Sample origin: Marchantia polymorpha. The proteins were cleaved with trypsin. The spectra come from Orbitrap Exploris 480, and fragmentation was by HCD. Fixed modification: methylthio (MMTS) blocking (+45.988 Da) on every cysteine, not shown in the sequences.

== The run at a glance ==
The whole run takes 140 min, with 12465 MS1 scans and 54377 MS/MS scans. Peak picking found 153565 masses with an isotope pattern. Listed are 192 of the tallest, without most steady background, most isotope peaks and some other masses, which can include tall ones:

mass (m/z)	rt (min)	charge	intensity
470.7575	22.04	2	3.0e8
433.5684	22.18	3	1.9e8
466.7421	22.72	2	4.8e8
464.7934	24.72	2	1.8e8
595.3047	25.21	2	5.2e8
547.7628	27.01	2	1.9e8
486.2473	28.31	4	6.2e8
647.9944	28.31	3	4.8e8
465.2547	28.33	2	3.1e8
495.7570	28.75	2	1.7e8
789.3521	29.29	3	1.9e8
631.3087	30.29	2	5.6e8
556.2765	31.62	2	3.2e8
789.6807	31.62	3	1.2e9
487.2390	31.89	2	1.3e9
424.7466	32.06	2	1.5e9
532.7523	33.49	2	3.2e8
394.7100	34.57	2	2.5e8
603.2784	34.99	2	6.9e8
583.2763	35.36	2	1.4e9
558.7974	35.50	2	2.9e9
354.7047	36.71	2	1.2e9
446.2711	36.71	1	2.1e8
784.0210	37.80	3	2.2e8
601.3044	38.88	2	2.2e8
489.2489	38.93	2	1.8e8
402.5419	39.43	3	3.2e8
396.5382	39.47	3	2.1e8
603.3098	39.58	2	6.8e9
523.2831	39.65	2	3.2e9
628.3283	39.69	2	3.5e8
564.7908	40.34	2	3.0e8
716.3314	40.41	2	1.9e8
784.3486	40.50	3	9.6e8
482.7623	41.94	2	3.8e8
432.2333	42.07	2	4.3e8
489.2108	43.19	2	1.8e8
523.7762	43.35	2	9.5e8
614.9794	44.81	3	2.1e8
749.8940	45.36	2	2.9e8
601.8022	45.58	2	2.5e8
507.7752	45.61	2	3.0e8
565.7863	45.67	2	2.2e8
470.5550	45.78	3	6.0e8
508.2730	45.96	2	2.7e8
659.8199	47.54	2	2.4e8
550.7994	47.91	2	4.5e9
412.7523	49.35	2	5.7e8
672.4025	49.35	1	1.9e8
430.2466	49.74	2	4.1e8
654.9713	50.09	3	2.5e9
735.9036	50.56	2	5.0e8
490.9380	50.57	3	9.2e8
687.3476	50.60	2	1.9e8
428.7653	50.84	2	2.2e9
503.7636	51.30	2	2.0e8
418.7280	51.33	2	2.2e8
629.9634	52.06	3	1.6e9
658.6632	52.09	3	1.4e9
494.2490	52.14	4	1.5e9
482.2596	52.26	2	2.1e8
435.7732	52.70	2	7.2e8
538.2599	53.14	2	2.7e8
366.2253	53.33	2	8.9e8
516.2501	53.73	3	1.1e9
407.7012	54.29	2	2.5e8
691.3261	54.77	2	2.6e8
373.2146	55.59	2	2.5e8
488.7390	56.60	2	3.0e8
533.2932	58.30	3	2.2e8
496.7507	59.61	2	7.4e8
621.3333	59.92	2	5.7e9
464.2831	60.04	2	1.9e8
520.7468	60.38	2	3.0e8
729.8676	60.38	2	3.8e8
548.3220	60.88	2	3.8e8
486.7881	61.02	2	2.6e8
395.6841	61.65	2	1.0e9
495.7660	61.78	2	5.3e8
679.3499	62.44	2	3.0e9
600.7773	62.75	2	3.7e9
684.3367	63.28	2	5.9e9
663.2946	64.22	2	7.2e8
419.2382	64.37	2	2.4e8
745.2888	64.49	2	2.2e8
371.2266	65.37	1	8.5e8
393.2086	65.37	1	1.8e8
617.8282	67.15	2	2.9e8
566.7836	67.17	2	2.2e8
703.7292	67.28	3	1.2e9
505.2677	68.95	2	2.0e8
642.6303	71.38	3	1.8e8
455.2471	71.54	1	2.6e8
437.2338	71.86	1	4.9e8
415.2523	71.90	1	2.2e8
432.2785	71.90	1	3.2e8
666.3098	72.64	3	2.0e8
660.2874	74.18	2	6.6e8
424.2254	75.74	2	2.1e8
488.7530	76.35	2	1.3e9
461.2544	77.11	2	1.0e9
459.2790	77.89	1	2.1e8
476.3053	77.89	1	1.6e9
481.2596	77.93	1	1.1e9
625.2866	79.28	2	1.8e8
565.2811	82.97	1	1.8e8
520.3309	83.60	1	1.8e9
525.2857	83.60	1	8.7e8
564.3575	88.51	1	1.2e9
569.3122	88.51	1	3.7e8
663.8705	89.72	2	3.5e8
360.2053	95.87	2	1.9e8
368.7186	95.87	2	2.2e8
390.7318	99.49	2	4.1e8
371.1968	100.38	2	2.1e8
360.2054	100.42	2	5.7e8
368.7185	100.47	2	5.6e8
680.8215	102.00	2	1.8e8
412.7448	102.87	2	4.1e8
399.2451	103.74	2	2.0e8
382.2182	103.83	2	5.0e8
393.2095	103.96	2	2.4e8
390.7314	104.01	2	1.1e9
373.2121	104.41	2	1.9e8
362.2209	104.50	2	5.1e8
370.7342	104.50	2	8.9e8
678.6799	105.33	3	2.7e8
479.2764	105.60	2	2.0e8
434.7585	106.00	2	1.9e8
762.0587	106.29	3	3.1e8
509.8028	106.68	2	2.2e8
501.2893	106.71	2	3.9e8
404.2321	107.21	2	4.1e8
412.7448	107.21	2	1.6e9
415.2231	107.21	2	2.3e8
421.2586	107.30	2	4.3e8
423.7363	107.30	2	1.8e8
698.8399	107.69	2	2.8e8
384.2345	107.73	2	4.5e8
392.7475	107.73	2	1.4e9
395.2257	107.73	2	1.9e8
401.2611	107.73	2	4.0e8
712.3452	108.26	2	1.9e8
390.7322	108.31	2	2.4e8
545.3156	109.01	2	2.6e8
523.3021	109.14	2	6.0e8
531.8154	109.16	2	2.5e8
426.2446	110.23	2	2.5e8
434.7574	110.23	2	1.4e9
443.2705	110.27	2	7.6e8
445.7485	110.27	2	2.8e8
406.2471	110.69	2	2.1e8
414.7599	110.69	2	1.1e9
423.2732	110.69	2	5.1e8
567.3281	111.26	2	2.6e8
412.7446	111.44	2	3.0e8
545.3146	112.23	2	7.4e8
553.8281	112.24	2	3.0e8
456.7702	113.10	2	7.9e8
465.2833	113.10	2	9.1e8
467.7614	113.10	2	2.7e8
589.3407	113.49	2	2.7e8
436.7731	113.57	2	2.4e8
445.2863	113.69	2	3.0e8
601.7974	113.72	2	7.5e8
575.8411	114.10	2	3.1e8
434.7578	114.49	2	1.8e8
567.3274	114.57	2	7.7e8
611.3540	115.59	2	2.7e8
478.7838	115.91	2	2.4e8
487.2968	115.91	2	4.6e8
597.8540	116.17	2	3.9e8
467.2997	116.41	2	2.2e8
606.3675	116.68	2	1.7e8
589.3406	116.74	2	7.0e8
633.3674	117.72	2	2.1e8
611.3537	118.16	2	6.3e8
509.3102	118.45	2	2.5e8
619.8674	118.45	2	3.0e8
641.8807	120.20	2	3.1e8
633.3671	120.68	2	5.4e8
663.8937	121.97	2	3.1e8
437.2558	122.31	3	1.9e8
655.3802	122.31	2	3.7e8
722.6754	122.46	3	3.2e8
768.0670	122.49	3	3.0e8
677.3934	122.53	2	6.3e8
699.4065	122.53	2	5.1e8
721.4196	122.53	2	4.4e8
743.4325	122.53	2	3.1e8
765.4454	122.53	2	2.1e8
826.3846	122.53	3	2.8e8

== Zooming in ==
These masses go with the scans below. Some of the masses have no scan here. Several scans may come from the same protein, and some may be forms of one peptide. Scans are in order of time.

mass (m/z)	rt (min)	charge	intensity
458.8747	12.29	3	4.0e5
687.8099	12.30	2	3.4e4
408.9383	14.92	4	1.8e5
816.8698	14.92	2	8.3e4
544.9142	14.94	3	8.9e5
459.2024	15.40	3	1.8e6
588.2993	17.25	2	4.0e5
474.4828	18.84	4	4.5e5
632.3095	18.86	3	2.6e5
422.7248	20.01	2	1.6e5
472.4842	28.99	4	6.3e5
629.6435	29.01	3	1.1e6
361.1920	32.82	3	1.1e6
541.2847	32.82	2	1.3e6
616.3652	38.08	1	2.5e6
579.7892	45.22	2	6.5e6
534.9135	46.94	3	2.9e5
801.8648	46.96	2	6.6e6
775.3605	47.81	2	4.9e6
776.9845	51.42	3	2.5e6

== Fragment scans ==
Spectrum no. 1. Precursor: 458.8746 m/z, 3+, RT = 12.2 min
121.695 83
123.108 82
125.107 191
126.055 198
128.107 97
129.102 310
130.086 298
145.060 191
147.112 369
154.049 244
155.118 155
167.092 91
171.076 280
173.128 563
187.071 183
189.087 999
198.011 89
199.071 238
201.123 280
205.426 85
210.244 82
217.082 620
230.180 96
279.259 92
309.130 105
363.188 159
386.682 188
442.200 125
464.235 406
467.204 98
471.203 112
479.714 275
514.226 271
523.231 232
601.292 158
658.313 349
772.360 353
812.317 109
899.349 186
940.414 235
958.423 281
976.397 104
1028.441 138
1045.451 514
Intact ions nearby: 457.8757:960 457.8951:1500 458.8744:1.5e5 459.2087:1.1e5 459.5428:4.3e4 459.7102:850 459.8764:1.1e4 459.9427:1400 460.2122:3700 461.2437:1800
Fragment ions: 147.112 -> y1 +K; 363.188 -> y3 +SE; 464.235 -> y4 +T; 601.292 -> y5 +H; 658.313 -> y6 +G; 772.360 -> y7 +N; 386.682 -> y7^2; 958.423 -> y9 +GE; 479.714 -> y9^2; 1045.451 -> y10 +S; 523.231 -> y10^2; 201.123 -> b2 +LS; 129.102 -> y1-H2O; 130.086 -> y1-NH3; 442.200 -> y8-H2O^2; 940.414 -> y9-H2O; 471.203 -> y9-NH3^2; 514.226 -> y10-H2O^2; 173.128 -> a2; 145.060 -> internal SG; 171.076 -> internal TS-H2O; 187.071 -> internal GE; 189.087 -> internal TS; 199.071 -> internal SE-H2O; 217.082 -> internal SE; 309.130 -> internal NGH
Match: LSESGENGHTSEK
Certainty: 99%
From: Uncharacterized protein (AXG93_4360s1130, A0A176W1C0)

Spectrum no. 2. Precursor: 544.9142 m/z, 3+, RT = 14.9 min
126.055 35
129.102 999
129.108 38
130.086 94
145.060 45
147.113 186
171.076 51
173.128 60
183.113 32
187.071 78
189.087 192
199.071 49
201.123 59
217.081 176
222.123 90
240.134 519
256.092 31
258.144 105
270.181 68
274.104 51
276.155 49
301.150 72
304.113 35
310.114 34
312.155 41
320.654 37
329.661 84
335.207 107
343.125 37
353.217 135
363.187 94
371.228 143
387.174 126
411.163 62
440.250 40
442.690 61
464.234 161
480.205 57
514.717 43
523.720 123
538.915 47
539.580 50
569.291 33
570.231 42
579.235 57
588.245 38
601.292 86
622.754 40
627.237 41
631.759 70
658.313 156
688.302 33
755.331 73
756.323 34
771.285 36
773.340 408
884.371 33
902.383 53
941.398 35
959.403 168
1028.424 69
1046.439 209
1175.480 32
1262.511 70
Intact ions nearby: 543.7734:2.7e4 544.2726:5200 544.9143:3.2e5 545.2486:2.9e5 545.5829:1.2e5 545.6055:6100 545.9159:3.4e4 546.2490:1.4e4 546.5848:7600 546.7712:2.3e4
Against scan 1, the neutral mass is about 258.12 Da heavier. The peaks in common include scan 1's y1, y3, y4, y5 and y6.
Fragment ions: 147.113 -> y1 +K; 276.155 -> y2 +E; 363.187 -> y3 +S; 464.234 -> y4 +T; 601.292 -> y5 +H; 301.150 -> y5^2; 658.313 -> y6 +G; 329.661 -> y6^2; 773.340 -> y7 +N(deam); 387.174 -> y7^2; 902.383 -> y8 +E; 959.403 -> y9 +G; 480.205 -> y9^2; 1046.439 -> y10 +S; 523.720 -> y10^2; 1175.480 -> y11 +E; 588.245 -> y11^2; 1262.511 -> y12 +S; 631.759 -> y12^2; 688.302 -> y13^2 +L; 258.144 -> b2 +EK; 371.228 -> b3 +L; 129.102 -> y1-H2O; 130.086 -> y1-NH3; 320.654 -> y6-H2O^2; 755.331 -> y7-H2O; 884.371 -> y8-H2O; 442.690 -> y8-H2O^2; 941.398 -> y9-H2O; 1028.424 -> y10-H2O; 514.717 -> y10-H2O^2; 579.235 -> y11-H2O^2; 622.754 -> y12-H2O^2; 240.134 -> b2-H2O; 353.217 -> b3-H2O; 440.250 -> b4-H2O; 569.291 -> b5-H2O; 538.915 -> precursor-H2O^3; 145.060 -> internal SG; 171.076 -> internal TS-H2O; 173.128 -> internal LS-CO; 183.113 -> internal LS-H2O; 187.071 -> internal GE; 189.087 -> internal TS; 199.071 -> internal SE-H2O; 201.123 -> internal LS; 217.081 -> internal SE; 256.092 -> internal ESG-H2O; 274.104 -> internal ESG; 304.113 -> internal SES; 310.114 -> internal N(deam)GH; 411.163 -> internal N(deam)GHT
Match: EKLSESGEN(deam)GHTSEK
Certainty: 99%
From: Uncharacterized protein (AXG93_4360s1130, A0A176W1C0)

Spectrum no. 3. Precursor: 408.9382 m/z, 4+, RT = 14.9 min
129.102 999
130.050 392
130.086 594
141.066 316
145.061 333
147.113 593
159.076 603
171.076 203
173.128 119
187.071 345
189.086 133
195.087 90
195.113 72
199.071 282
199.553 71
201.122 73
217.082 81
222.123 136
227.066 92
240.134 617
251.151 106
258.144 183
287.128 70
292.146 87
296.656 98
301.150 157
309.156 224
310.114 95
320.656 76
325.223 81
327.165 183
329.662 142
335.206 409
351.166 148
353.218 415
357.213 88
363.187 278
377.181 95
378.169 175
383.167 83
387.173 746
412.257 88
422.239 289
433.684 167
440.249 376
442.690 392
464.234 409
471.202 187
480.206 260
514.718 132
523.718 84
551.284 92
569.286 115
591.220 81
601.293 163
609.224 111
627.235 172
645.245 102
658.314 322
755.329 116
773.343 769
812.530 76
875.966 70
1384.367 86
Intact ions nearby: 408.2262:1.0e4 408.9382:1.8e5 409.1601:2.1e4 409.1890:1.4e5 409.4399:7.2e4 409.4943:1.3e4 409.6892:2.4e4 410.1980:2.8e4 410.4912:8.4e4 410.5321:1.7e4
Same neutral mass as scan 2, at another charge and at about the same time. Shared peaks include scan 2's y5, y5^2, y6, y6^2, y7, y7^2, y9^2 and y10^2.
Fragment ions: 147.113 -> y1 +K; 363.187 -> y3 +SE; 464.234 -> y4 +T; 601.293 -> y5 +H; 301.150 -> y5^2; 658.314 -> y6 +G; 329.662 -> y6^2; 773.343 -> y7 +N(deam); 387.173 -> y7^2; 480.206 -> y9^2 +GE; 523.718 -> y10^2 +S; 258.144 -> b2 +EK; 129.102 -> y1-H2O; 130.086 -> y1-NH3; 292.146 -> y5-H2O^2; 320.656 -> y6-H2O^2; 755.329 -> y7-H2O; 378.169 -> y7-H2O^2; 442.690 -> y8-H2O^2; 471.202 -> y9-H2O^2; 514.718 -> y10-H2O^2; 240.134 -> b2-H2O; 353.218 -> b3-H2O; 440.249 -> b4-H2O; 145.061 -> internal SG; 159.076 -> internal GE-CO; 171.076 -> internal TS-H2O; 173.128 -> internal LS-CO; 187.071 -> internal GE; 189.086 -> internal TS; 195.087 -> internal GH; 199.071 -> internal SE-H2O; 201.122 -> internal LS; 217.082 -> internal SE; 310.114 -> internal N(deam)GH; 383.167 -> internal GHTS
Match: EKLSESGEN(deam)GHTSEK
Certainty: 99%
From: Uncharacterized protein (AXG93_4360s1130, A0A176W1C0)

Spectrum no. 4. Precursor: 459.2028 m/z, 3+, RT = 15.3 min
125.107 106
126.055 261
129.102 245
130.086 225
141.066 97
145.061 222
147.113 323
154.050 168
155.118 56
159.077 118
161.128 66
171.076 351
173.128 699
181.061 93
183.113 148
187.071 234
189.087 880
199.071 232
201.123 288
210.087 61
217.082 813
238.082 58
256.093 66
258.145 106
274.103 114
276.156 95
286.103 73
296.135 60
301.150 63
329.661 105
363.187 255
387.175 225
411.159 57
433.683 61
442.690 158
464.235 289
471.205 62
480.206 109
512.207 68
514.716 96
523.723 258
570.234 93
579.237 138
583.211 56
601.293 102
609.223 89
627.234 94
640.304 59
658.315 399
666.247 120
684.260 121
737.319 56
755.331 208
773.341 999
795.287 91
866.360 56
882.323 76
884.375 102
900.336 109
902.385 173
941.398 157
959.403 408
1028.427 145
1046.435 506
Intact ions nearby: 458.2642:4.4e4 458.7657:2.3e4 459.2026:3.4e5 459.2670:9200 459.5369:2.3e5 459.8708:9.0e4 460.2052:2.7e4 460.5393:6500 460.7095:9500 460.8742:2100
Compared with scan 1, the neutral mass is about 0.98 Da heavier. Recurring here: scan 1's b2, y1, y3, y4, y5 and y6. Moved by the same mass, divided by the ion's charge: scan 1's y7 to 773.341, y7^2 to 387.175, y9 to 959.403, y9^2 to 480.206, y10 to 1046.435.
Fragment ions: 147.113 -> y1 +K; 276.156 -> y2 +E; 363.187 -> y3 +S; 464.235 -> y4 +T; 601.293 -> y5 +H; 301.150 -> y5^2; 658.315 -> y6 +G; 329.661 -> y6^2; 773.341 -> y7 +N(deam); 387.175 -> y7^2; 902.385 -> y8 +E; 959.403 -> y9 +G; 480.206 -> y9^2; 1046.435 -> y10 +S; 523.723 -> y10^2; 201.123 -> b2 +LS; 129.102 -> y1-H2O; 130.086 -> y1-NH3; 258.145 -> y2-H2O; 640.304 -> y6-H2O; 755.331 -> y7-H2O; 884.375 -> y8-H2O; 442.690 -> y8-H2O^2; 941.398 -> y9-H2O; 471.205 -> y9-H2O^2; 1028.427 -> y10-H2O; 514.716 -> y10-H2O^2; 579.237 -> y11-H2O^2; 183.113 -> b2-H2O; 173.128 -> a2; 145.061 -> internal SG; 159.077 -> internal GE-CO; 171.076 -> internal TS-H2O; 187.071 -> internal GE; 189.087 -> internal TS; 199.071 -> internal SE-H2O; 217.082 -> internal SE; 256.093 -> internal ESG-H2O; 274.103 -> internal ESG; 296.135 -> internal GHT; 411.159 -> internal N(deam)GHT
Match: LSESGEN(deam)GHTSEK
Certainty: 99%
From: Uncharacterized protein (AXG93_4360s1130, A0A176W1C0)

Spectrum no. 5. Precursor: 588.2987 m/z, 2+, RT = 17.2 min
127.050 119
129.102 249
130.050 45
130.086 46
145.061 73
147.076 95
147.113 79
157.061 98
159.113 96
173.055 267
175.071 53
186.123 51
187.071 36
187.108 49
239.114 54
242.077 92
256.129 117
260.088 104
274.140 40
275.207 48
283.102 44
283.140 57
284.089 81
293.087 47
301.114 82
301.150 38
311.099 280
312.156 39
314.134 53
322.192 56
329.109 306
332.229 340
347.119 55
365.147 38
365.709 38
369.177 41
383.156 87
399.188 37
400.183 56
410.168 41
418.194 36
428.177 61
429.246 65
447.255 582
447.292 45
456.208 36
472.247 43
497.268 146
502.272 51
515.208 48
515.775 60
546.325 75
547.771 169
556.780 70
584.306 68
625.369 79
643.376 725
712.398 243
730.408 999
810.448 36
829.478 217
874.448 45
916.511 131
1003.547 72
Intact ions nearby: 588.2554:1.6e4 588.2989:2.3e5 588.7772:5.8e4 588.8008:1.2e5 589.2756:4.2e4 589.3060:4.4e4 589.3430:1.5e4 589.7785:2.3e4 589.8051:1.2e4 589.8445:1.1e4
Fragment ions: 147.113 -> y1 +K; 275.207 -> y2 +K; 332.229 -> y3 +G; 447.255 -> y4 +N(deam); 546.325 -> y5 +V; 643.376 -> y6 +P; 322.192 -> y6^2; 730.408 -> y7 +S; 365.709 -> y7^2; 829.478 -> y8 +V; 916.511 -> y9 +S; 1003.547 -> y10 +S; 502.272 -> y10^2; 173.055 -> b2 +GD; 260.088 -> b3 +S; 347.119 -> b4 +S; 129.102 -> y1-H2O; 130.086 -> y1-NH3; 429.246 -> y4-H2O; 712.398 -> y7-H2O; 242.077 -> b3-H2O; 329.109 -> b4-H2O; 428.177 -> b5-H2O; 515.208 -> b6-H2O; 145.061 -> a2; 147.076 -> internal SS-CO; 157.061 -> internal SS-H2O; 159.113 -> internal SV-CO; 175.071 -> internal SS; 186.123 -> internal GK; 187.108 -> internal SV; 256.129 -> internal SSV-H2O; 274.140 -> internal SSV; 301.150 -> internal N(deam)GK; 312.156 -> internal PVN(deam); 369.177 -> internal PVN(deam)G; 399.188 -> internal SPVN(deam); 497.268 -> internal PVN(deam)GK
Match: GDSSVSPVN(deam)GKK
Certainty: 99%
From: Uncharacterized protein (AXG93_4360s1130, A0A176W1C0)

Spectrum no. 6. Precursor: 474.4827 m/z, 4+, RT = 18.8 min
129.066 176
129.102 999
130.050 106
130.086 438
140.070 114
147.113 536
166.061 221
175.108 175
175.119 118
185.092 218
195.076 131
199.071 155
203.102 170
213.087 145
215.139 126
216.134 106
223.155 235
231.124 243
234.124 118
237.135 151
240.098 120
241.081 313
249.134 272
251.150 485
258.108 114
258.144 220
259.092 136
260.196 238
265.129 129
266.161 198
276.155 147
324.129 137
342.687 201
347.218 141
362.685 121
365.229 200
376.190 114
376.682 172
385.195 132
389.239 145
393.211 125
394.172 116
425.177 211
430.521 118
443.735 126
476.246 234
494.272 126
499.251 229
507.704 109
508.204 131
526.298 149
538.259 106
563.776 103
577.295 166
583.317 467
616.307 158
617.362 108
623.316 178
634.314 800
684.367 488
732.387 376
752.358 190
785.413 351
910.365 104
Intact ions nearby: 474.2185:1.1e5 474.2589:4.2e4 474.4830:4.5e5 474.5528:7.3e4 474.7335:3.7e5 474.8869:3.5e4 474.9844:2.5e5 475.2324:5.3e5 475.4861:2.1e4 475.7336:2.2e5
Fragment ions: 147.113 -> y1 +K; 260.196 -> y2 +L; 389.239 -> y3 +E; 526.298 -> y4 +H; 583.317 -> y5 +G; 684.367 -> y6 +T; 342.687 -> y6^2; 785.413 -> y7 +T; 393.211 -> y7^2; 443.735 -> y8^2 +T; 266.161 -> b2 +KH; 365.229 -> b3 +V; 494.272 -> b4 +E; 623.316 -> b5 +E; 752.358 -> b6 +E; 376.682 -> b6^2; 129.102 -> y1-H2O; 130.086 -> y1-NH3; 499.251 -> y9-H2O^2; 563.776 -> y10-NH3^2; 249.134 -> b2-NH3; 347.218 -> b3-H2O; 324.129 -> internal GHE; 425.177 -> internal TGHE
Match: KHVEEEQETTTGHELK
Certainty: 99%
From: Uncharacterized protein (AXG93_4360s1130, A0A176W1C0)

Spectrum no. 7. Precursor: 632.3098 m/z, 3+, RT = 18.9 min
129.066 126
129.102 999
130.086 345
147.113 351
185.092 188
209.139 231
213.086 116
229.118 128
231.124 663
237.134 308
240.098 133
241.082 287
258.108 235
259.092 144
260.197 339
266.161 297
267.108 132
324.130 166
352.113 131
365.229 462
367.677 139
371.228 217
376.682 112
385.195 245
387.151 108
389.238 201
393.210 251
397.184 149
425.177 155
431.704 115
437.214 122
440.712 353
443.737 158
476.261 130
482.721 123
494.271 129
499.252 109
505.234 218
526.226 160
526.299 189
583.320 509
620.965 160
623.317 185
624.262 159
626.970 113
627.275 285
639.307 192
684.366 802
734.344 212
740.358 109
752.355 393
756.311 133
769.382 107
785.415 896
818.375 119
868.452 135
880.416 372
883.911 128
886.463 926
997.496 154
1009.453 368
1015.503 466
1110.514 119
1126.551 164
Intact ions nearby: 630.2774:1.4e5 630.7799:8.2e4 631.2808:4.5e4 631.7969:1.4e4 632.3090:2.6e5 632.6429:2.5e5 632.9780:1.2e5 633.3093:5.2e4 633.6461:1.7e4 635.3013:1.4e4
The same neutral mass as scan 6, in a different charge state and at about the same time. Recurring here: that scan's y2, y3, y4, y5, y6, y7, y7^2 and y8^2.
Fragment ions: 147.113 -> y1 +K; 260.197 -> y2 +L; 389.238 -> y3 +E; 526.299 -> y4 +H; 583.320 -> y5 +G; 684.366 -> y6 +T; 785.415 -> y7 +T; 393.210 -> y7^2; 886.463 -> y8 +T; 443.737 -> y8^2; 1015.503 -> y9 +E; 883.911 -> y15^2; 266.161 -> b2 +KH; 365.229 -> b3 +V; 494.271 -> b4 +E; 623.317 -> b5 +E; 752.355 -> b6 +E; 376.682 -> b6^2; 880.416 -> b7 +Q; 440.712 -> b7^2; 1009.453 -> b8 +E; 505.234 -> b8^2; 1110.514 -> b9 +T; 818.375 -> b14^2; 129.102 -> y1-H2O; 130.086 -> y1-NH3; 371.228 -> y3-H2O; 868.452 -> y8-H2O; 997.496 -> y9-H2O; 499.252 -> y9-H2O^2; 476.261 -> b4-H2O; 734.344 -> b6-H2O; 367.677 -> b6-H2O^2; 431.704 -> b7-H2O^2; 209.139 -> internal HV-CO; 229.118 -> internal VE; 237.134 -> internal HV; 240.098 -> internal EQ-H2O; 241.082 -> internal EE-H2O; 258.108 -> internal EQ; 259.092 -> internal EE; 267.108 -> internal HE; 324.130 -> internal GHE; 387.151 -> internal EEQ; 397.184 -> internal TTGH; 425.177 -> internal TGHE; 437.214 -> internal GHEL
Match: KHVEEEQETTTGHELK
Certainty: 99%
From: Uncharacterized protein (AXG93_4360s1130, A0A176W1C0)

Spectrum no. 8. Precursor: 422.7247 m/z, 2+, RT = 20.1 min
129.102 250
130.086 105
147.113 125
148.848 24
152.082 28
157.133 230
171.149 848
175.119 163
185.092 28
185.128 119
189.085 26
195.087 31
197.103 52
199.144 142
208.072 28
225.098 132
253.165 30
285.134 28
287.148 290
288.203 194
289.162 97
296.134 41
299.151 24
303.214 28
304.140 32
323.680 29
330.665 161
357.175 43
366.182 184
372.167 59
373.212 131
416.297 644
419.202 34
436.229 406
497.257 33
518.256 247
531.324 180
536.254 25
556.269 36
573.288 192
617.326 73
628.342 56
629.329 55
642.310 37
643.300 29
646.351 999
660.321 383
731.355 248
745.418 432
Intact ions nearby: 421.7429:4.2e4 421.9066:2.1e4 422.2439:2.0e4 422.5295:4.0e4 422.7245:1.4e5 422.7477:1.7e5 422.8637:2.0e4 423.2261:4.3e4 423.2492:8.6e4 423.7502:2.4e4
Fragment ions: 175.119 -> y1 +R; 289.162 -> y2 +N; 436.229 -> y3 +F; 573.288 -> y4 +H; 287.148 -> y4^2; 660.321 -> y5 +S; 330.665 -> y5^2; 731.355 -> y6 +A; 366.182 -> y6^2; 185.128 -> b2 +LA; 419.202 -> y3-NH3; 642.310 -> y5-H2O; 643.300 -> y5-NH3; 357.175 -> y6-H2O^2; 157.133 -> a2; 296.134 -> internal ASH; 372.167 -> internal SHF
Match: LASHFNR
Certainty: 99%
From: Uncharacterized protein (AXG93_4360s1130, A0A176W1C0)

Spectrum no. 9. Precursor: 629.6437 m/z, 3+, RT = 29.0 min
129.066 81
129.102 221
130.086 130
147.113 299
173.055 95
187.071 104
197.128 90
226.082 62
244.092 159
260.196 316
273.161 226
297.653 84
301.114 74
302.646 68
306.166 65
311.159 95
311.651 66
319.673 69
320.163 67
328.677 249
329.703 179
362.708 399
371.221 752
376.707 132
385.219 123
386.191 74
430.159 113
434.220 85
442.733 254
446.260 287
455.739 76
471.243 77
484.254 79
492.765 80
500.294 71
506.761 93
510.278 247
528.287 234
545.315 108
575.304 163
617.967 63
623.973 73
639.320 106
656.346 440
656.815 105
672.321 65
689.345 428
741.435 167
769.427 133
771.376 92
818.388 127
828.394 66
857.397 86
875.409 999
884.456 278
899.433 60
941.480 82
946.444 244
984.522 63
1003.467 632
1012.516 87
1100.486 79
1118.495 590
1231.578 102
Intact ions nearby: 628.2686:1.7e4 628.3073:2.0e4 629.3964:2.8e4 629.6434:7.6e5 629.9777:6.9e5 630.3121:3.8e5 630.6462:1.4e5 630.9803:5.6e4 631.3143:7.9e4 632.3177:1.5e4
Fragment ions: 147.113 -> y1 +K; 260.196 -> y2 +L; 446.260 -> y4 +GE; 575.304 -> y5 +E; 689.345 -> y6 +N; 818.388 -> y7 +E; 875.409 -> y8 +G; 946.444 -> y9 +A; 1003.467 -> y10 +G; 1118.495 -> y11 +D; 1231.578 -> y12 +L; 528.287 -> b4; 656.346 -> b5 +Q; 328.677 -> b5^2; 769.427 -> b6 +L; 385.219 -> b6^2; 884.456 -> b7 +D; 442.733 -> b7^2; 941.480 -> b8 +G; 471.243 -> b8^2; 1012.516 -> b9 +A; 506.761 -> b9^2; 656.815 -> b12^2 +GEN; 129.102 -> y1-H2O; 130.086 -> y1-NH3; 672.321 -> y6-NH3; 857.397 -> y8-H2O; 1100.486 -> y11-H2O; 510.278 -> b4-H2O; 639.320 -> b5-NH3; 319.673 -> b5-H2O^2; 320.163 -> b5-NH3^2; 376.707 -> b6-NH3^2; 434.220 -> b7-NH3^2; 500.294 -> a4; 741.435 -> a6; 984.522 -> a9; 623.973 -> precursor-NH3^3; 129.066 -> internal GA; 173.055 -> internal DG; 187.071 -> internal GE; 226.082 -> internal NE-H2O; 244.092 -> internal NE; 301.114 -> internal GEN; 430.159 -> internal GENE
Match: RKNEQLDGAGENEGELK
Certainty: 99%
From: Uncharacterized protein (AXG93_4360s1130, A0A176W1C0)

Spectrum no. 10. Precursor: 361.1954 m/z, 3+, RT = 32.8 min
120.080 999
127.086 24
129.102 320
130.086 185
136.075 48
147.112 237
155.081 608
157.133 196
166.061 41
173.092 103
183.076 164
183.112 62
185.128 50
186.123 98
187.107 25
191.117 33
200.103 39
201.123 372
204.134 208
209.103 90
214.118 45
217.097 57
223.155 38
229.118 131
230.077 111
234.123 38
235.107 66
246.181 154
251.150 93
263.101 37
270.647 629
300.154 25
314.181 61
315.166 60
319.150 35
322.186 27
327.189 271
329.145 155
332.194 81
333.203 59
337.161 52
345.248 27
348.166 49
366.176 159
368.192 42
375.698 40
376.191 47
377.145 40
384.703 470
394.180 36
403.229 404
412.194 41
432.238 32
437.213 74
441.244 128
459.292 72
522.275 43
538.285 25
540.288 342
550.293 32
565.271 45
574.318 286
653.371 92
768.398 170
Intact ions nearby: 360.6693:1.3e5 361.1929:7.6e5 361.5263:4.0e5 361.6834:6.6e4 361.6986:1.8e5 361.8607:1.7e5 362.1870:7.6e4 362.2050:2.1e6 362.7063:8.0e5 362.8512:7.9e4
Fragment ions: 147.112 -> y1 +K; 204.134 -> y2 +G; 332.194 -> y3 +Q; 403.229 -> y4 +A; 540.288 -> y5 +H; 270.647 -> y5^2; 653.371 -> y6 +L; 327.189 -> y6^2; 768.398 -> y7 +D; 384.703 -> y7^2; 441.244 -> y8^2 +L; 129.102 -> y1-H2O; 130.086 -> y1-NH3; 186.123 -> y2-H2O; 187.107 -> y2-NH3; 314.181 -> y3-H2O; 315.166 -> y3-NH3; 376.191 -> y7-NH3^2; 432.238 -> y8-H2O^2; 183.076 -> b2-H2O; 173.092 -> a2; 157.133 -> internal AL-CO; 185.128 -> internal AL; 200.103 -> internal AQ; 201.123 -> internal LD-CO; 209.103 -> internal HA; 223.155 -> internal LH-CO; 229.118 -> internal LD; 251.150 -> internal LH; 300.154 -> internal ALD; 322.186 -> internal LHA; 337.161 -> internal HAQ; 366.176 -> internal DLH; 394.180 -> internal HAQG; 437.213 -> internal DLHA
Match: EALDLHAQGK
Certainty: 90%
From: Uncharacterized protein (AXG93_4360s1130, A0A176W1C0)

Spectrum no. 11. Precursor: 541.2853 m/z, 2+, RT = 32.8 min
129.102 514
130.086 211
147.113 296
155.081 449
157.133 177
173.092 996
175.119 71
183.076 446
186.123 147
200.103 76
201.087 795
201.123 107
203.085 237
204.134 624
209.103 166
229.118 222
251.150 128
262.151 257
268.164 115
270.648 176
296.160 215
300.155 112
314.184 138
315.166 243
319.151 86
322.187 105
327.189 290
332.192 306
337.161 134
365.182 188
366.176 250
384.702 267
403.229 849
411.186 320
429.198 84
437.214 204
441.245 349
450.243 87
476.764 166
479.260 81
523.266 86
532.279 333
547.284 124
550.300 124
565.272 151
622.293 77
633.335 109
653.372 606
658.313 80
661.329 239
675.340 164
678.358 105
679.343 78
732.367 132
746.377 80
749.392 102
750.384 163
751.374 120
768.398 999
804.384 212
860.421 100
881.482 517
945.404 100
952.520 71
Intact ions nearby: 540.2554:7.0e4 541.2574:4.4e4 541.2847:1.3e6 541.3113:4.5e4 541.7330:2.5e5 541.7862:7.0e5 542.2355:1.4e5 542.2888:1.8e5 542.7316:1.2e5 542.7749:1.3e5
The same neutral mass as scan 10, in a different charge state and at about the same time. Shared peaks include that scan's y3, y4, y5^2, y6, y6^2, y7, y7^2 and y8^2.
Fragment ions: 147.113 -> y1 +K; 204.134 -> y2 +G; 332.192 -> y3 +Q; 403.229 -> y4 +A; 270.648 -> y5^2 +H; 653.372 -> y6 +L; 327.189 -> y6^2; 768.398 -> y7 +D; 384.702 -> y7^2; 881.482 -> y8 +L; 441.245 -> y8^2; 952.520 -> y9 +A; 476.764 -> y9^2; 201.087 -> b2 +EA; 429.198 -> b4 +LD; 679.343 -> b6 +LH; 750.384 -> b7 +A; 129.102 -> y1-H2O; 130.086 -> y1-NH3; 186.123 -> y2-H2O; 314.184 -> y3-H2O; 315.166 -> y3-NH3; 523.266 -> y5-NH3; 751.374 -> y7-NH3; 183.076 -> b2-H2O; 296.160 -> b3-H2O; 411.186 -> b4-H2O; 661.329 -> b6-H2O; 732.367 -> b7-H2O; 860.421 -> b8-H2O; 173.092 -> a2; 532.279 -> precursor-H2O^2; 200.103 -> internal AQ; 201.123 -> internal LD-CO; 209.103 -> internal HA; 229.118 -> internal LD; 251.150 -> internal LH; 300.155 -> internal ALD; 322.187 -> internal LHA; 337.161 -> internal HAQ; 366.176 -> internal DLH; 437.214 -> internal DLHA; 450.243 -> internal LHAQ; 479.260 -> internal LDLH
Match: EALDLHAQGK
Certainty: 99%
From: Uncharacterized protein (AXG93_4360s1130, A0A176W1C0)

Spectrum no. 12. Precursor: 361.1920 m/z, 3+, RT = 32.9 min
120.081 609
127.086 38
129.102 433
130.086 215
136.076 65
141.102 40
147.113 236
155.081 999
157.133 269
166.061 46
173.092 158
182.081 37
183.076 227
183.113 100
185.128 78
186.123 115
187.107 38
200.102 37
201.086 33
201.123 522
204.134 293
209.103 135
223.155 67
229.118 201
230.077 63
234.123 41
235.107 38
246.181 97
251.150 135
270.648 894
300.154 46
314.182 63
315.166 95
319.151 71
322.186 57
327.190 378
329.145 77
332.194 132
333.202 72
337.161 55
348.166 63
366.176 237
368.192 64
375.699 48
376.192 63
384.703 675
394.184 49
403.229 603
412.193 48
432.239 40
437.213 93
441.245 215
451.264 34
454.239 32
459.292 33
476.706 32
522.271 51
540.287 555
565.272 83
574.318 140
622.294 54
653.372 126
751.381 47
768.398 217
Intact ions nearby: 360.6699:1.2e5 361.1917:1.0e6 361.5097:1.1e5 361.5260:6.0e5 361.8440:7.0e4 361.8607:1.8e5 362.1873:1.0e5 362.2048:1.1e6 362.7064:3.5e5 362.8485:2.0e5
The same neutral mass as scan 11, at another charge and at about the same time. The peaks in common include that scan's y3, y4, y5^2, y6, y6^2, y7, y7^2 and y8^2.
Fragment ions: 147.113 -> y1 +K; 204.134 -> y2 +G; 332.194 -> y3 +Q; 403.229 -> y4 +A; 540.287 -> y5 +H; 270.648 -> y5^2; 653.372 -> y6 +L; 327.190 -> y6^2; 768.398 -> y7 +D; 384.703 -> y7^2; 441.245 -> y8^2 +L; 201.086 -> b2 +EA; 129.102 -> y1-H2O; 130.086 -> y1-NH3; 186.123 -> y2-H2O; 187.107 -> y2-NH3; 314.182 -> y3-H2O; 315.166 -> y3-NH3; 376.192 -> y7-NH3^2; 432.239 -> y8-H2O^2; 183.076 -> b2-H2O; 173.092 -> a2; 157.133 -> internal AL-CO; 185.128 -> internal AL; 200.102 -> internal AQ; 201.123 -> internal LD-CO; 209.103 -> internal HA; 223.155 -> internal LH-CO; 229.118 -> internal LD; 251.150 -> internal LH; 300.154 -> internal ALD; 322.186 -> internal LHA; 337.161 -> internal HAQ; 366.176 -> internal DLH; 394.184 -> internal HAQG; 437.213 -> internal DLHA
Match: EALDLHAQGK
Certainty: 99%
From: Uncharacterized protein (AXG93_4360s1130, A0A176W1C0)

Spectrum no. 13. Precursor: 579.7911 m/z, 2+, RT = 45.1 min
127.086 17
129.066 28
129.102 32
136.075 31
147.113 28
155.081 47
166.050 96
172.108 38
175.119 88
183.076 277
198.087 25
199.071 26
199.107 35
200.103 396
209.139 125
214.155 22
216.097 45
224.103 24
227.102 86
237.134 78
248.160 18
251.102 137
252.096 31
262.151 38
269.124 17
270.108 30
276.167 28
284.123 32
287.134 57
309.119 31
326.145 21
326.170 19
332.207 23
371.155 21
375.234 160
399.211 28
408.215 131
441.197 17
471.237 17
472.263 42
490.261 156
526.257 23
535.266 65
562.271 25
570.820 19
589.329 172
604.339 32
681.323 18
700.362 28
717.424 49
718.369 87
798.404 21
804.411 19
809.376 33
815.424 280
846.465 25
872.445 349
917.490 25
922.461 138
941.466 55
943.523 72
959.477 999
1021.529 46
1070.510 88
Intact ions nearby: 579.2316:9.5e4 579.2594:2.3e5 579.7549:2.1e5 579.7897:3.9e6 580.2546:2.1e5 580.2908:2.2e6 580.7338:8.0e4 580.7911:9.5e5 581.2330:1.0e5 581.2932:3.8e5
Fragment ions: 175.119 -> y1 +R; 262.151 -> y2 +S; 375.234 -> y3 +L; 490.261 -> y4 +D; 589.329 -> y5 +V; 718.369 -> y6 +E; 815.424 -> y7 +P; 408.215 -> y7^2; 872.445 -> y8 +G; 959.477 -> y9 +S; 200.103 -> b2 +AQ; 287.134 -> b3 +S; 700.362 -> y6-H2O; 798.404 -> y7-NH3; 399.211 -> y7-H2O^2; 941.466 -> y9-H2O; 471.237 -> y9-H2O^2; 1070.510 -> y10-NH3; 535.266 -> y10-H2O^2; 183.076 -> b2-NH3; 269.124 -> b3-H2O; 270.108 -> b3-NH3; 326.145 -> b4-H2O; 172.108 -> a2; 127.086 -> internal GP-CO; 155.081 -> internal GP; 198.087 -> internal QS-H2O; 199.107 -> internal PE-CO; 216.097 -> internal QS; 227.102 -> internal PE; 284.123 -> internal GPE; 326.170 -> internal PEV; 371.155 -> internal SGPE; 441.197 -> internal PEVD
Match: AQSGPEVDLSR
Certainty: 99%
From: Uncharacterized protein (AXG93_4360s1130, A0A176W1C0)
Apparently also in the isolation window: HVIQEFETR/2 at m/z 579.80, with 237.134 -> b2; 276.167 -> y2; 681.323 -> y5; 809.376 -> y6; 922.461 -> y7; 1021.529 -> y8

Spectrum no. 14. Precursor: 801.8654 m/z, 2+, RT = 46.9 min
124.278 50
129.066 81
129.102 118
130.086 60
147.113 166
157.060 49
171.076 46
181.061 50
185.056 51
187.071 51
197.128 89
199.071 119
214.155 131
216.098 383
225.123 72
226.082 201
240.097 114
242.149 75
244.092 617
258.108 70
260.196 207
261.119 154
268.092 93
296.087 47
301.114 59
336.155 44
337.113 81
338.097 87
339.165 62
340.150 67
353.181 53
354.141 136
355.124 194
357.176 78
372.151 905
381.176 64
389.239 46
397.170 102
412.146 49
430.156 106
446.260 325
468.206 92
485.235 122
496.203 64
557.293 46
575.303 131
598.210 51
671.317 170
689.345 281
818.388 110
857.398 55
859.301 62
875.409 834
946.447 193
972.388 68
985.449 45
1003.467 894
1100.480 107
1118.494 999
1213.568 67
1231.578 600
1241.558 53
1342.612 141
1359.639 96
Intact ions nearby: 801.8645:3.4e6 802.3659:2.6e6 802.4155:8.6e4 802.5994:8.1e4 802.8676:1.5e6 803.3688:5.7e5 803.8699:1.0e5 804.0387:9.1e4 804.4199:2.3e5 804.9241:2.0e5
Relative to scan 9, the neutral mass is about 284.19 Da lighter. The peaks in common include scan 9's y5, y6, y7, y8, y9, y10, y11 and y12. Moved by the same mass: that scan's b4 to 244.092 (b2 here), b5 to 372.151 (b3 here), b6 to 485.235 (b4 here).
Fragment ions: 147.113 -> y1 +K; 260.196 -> y2 +L; 389.239 -> y3 +E; 446.260 -> y4 +G; 575.303 -> y5 +E; 689.345 -> y6 +N; 818.388 -> y7 +E; 875.409 -> y8 +G; 946.447 -> y9 +A; 1003.467 -> y10 +G; 1118.494 -> y11 +D; 1231.578 -> y12 +L; 1359.639 -> y13 +Q; 244.092 -> b2 +NE; 372.151 -> b3 +Q; 485.235 -> b4 +L; 129.102 -> y1-H2O; 130.086 -> y1-NH3; 557.293 -> y5-H2O; 857.398 -> y8-H2O; 985.449 -> y10-H2O; 1100.480 -> y11-H2O; 1213.568 -> y12-H2O; 1342.612 -> y13-NH3; 671.317 -> y13-H2O^2; 226.082 -> b2-H2O; 354.141 -> b3-H2O; 355.124 -> b3-NH3; 468.206 -> b4-NH3; 216.098 -> a2; 129.066 -> internal GA; 187.071 -> internal GE; 214.155 -> internal QL-CO; 240.097 -> internal EQ-H2O; 242.149 -> internal QL; 258.108 -> internal EQ; 301.114 -> internal GEN; 357.176 -> internal QLD; 430.156 -> internal GENE
Match: NEQLDGAGENEGELK
Certainty: 99%
From: Uncharacterized protein (AXG93_4360s1130, A0A176W1C0)

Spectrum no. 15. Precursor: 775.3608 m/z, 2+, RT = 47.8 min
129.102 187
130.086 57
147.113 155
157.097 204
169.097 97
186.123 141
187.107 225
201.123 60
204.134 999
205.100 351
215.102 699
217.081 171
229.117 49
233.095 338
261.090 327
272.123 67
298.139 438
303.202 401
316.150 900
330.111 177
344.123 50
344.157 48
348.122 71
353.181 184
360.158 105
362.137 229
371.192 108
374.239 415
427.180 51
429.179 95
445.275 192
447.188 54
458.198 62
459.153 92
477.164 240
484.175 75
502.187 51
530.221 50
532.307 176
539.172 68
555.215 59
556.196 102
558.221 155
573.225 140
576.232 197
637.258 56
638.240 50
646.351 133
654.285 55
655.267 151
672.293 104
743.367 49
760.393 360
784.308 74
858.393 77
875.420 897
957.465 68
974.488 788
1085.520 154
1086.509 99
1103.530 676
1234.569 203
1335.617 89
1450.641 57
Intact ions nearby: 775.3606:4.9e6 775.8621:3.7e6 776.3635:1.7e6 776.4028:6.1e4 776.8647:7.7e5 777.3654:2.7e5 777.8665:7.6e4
Fragment ions: 147.113 -> y1 +K; 204.134 -> y2 +G; 303.202 -> y3 +V; 374.239 -> y4 +A; 445.275 -> y5 +A; 532.307 -> y6 +S; 646.351 -> y7 +N; 760.393 -> y8 +N; 875.420 -> y9 +D; 974.488 -> y10 +V; 1103.530 -> y11 +E; 1234.569 -> y12 +M; 1335.617 -> y13 +T; 1450.641 -> y14 +D; 215.102 -> b2 +VD; 316.150 -> b3 +T; 447.188 -> b4 +M; 576.232 -> b5 +E; 129.102 -> y1-H2O; 130.086 -> y1-NH3; 186.123 -> y2-H2O; 743.367 -> y8-NH3; 858.393 -> y9-NH3; 957.465 -> y10-NH3; 1085.520 -> y11-H2O; 1086.509 -> y11-NH3; 298.139 -> b3-H2O; 429.179 -> b4-H2O; 558.221 -> b5-H2O; 187.107 -> a2; 157.097 -> internal VG; 201.123 -> internal EV-CO; 205.100 -> internal TM-CO; 217.081 -> internal DT; 229.117 -> internal EV; 233.095 -> internal TM; 261.090 -> internal ME; 330.111 -> internal DTM-H2O; 344.157 -> internal NSAA; 348.122 -> internal DTM; 360.158 -> internal MEV; 362.137 -> internal TME; 477.164 -> internal DTME
Match: VDTMEVDNNSAAVGK
Certainty: 99%
From: Uncharacterized protein (AXG93_4360s1130, A0A176W1C0)

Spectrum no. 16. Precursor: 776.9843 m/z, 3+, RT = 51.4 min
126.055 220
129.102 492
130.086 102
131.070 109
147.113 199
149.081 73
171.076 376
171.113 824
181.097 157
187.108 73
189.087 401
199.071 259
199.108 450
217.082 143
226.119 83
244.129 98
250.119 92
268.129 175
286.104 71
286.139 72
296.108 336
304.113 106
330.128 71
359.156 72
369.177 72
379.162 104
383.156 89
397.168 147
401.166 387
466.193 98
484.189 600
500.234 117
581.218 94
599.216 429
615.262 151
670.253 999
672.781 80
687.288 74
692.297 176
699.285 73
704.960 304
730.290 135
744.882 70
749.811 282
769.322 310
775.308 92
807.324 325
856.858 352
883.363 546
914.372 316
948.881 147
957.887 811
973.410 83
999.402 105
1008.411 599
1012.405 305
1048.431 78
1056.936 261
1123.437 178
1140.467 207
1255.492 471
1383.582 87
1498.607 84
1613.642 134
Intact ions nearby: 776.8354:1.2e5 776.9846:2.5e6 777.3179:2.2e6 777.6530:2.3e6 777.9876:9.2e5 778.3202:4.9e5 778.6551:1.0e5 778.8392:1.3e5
Fragment ions: 147.113 -> y1 +K; 296.108 -> y2 +C; 484.189 -> y4 +ST; 599.216 -> y5 +D; 670.253 -> y6 +A; 769.322 -> y7 +V; 883.363 -> y8 +N; 1012.405 -> y9 +E; 1140.467 -> y10 +Q; 1255.492 -> y11 +D; 1383.582 -> y12 +K; 692.297 -> y12^2; 1498.607 -> y13 +D; 749.811 -> y13^2; 1613.642 -> y14 +D; 807.324 -> y14^2; 856.858 -> y15^2 +V; 914.372 -> y16^2 +D; 957.887 -> y17^2 +S; 1008.411 -> y18^2 +T; 1056.936 -> y19^2 +P; 704.960 -> y19^3; 217.082 -> b2 +ES; 129.102 -> y1-H2O; 130.086 -> y1-NH3; 1123.437 -> y10-NH3; 948.881 -> y17-H2O^2; 999.402 -> y18-H2O^2; 1048.431 -> y19-NH3^2; 199.071 -> b2-H2O; 397.168 -> b4-H2O; 189.087 -> a2; 286.139 -> a3; 171.113 -> internal VA; 181.097 -> internal PT-H2O; 199.108 -> internal PT; 244.129 -> internal DK; 286.104 -> internal TSD-H2O; 304.113 -> internal TSD; 330.128 -> internal DVD; 359.156 -> internal DDK; 401.166 -> internal PTSD; 500.234 -> internal PTSDV; 615.262 -> internal PTSDVD
Match: ESPTSDVDDKDQENVADSTCK
Certainty: 99%
From: Uncharacterized protein (AXG93_4360s1130, A0A176W1C0)

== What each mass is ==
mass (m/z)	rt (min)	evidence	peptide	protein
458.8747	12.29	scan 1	LSESGENGHTSEK	Uncharacterized protein (A0A176W1C0)
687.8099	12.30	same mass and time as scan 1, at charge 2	LSESGENGHTSEK	Uncharacterized protein (A0A176W1C0)
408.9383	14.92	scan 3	EKLSESGEN(deam)GHTSEK	Uncharacterized protein (A0A176W1C0)
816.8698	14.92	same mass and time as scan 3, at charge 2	EKLSESGEN(deam)GHTSEK	Uncharacterized protein (A0A176W1C0)
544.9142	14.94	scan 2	EKLSESGEN(deam)GHTSEK	Uncharacterized protein (A0A176W1C0)
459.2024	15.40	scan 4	LSESGEN(deam)GHTSEK	Uncharacterized protein (A0A176W1C0)
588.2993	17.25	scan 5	GDSSVSPVN(deam)GKK	Uncharacterized protein (A0A176W1C0)
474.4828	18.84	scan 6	KHVEEEQETTTGHELK	Uncharacterized protein (A0A176W1C0)
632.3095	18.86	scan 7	KHVEEEQETTTGHELK	Uncharacterized protein (A0A176W1C0)
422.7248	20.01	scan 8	LASHFNR	Uncharacterized protein (A0A176W1C0)
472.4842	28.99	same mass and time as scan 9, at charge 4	RKNEQLDGAGENEGELK	Uncharacterized protein (A0A176W1C0)
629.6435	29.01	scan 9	RKNEQLDGAGENEGELK	Uncharacterized protein (A0A176W1C0)
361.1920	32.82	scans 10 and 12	EALDLHAQGK	Uncharacterized protein (A0A176W1C0)
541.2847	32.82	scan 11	EALDLHAQGK	Uncharacterized protein (A0A176W1C0)
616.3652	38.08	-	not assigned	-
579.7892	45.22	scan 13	AQSGPEVDLSR	Uncharacterized protein (A0A176W1C0)
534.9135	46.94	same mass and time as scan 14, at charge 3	NEQLDGAGENEGELK	Uncharacterized protein (A0A176W1C0)
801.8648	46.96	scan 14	NEQLDGAGENEGELK	Uncharacterized protein (A0A176W1C0)
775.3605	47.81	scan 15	VDTMEVDNNSAAVGK	Uncharacterized protein (A0A176W1C0)
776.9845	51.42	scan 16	ESPTSDVDDKDQENVADSTCK	Uncharacterized protein (A0A176W1C0)

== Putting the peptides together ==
- Scans 1, 2, 3, 4, 5, 6, 7, 8, 9, 10, 11, 12, 13, 14, 15 and 16: 11 peptides of Uncharacterized protein (AXG93_4360s1130, A0A176W1C0). These scans cover residues 18-24, 78-88, 109-118, 142-156, 175-191, 202-222, 225-240, 250-264 and 328-339 of its 526 residues.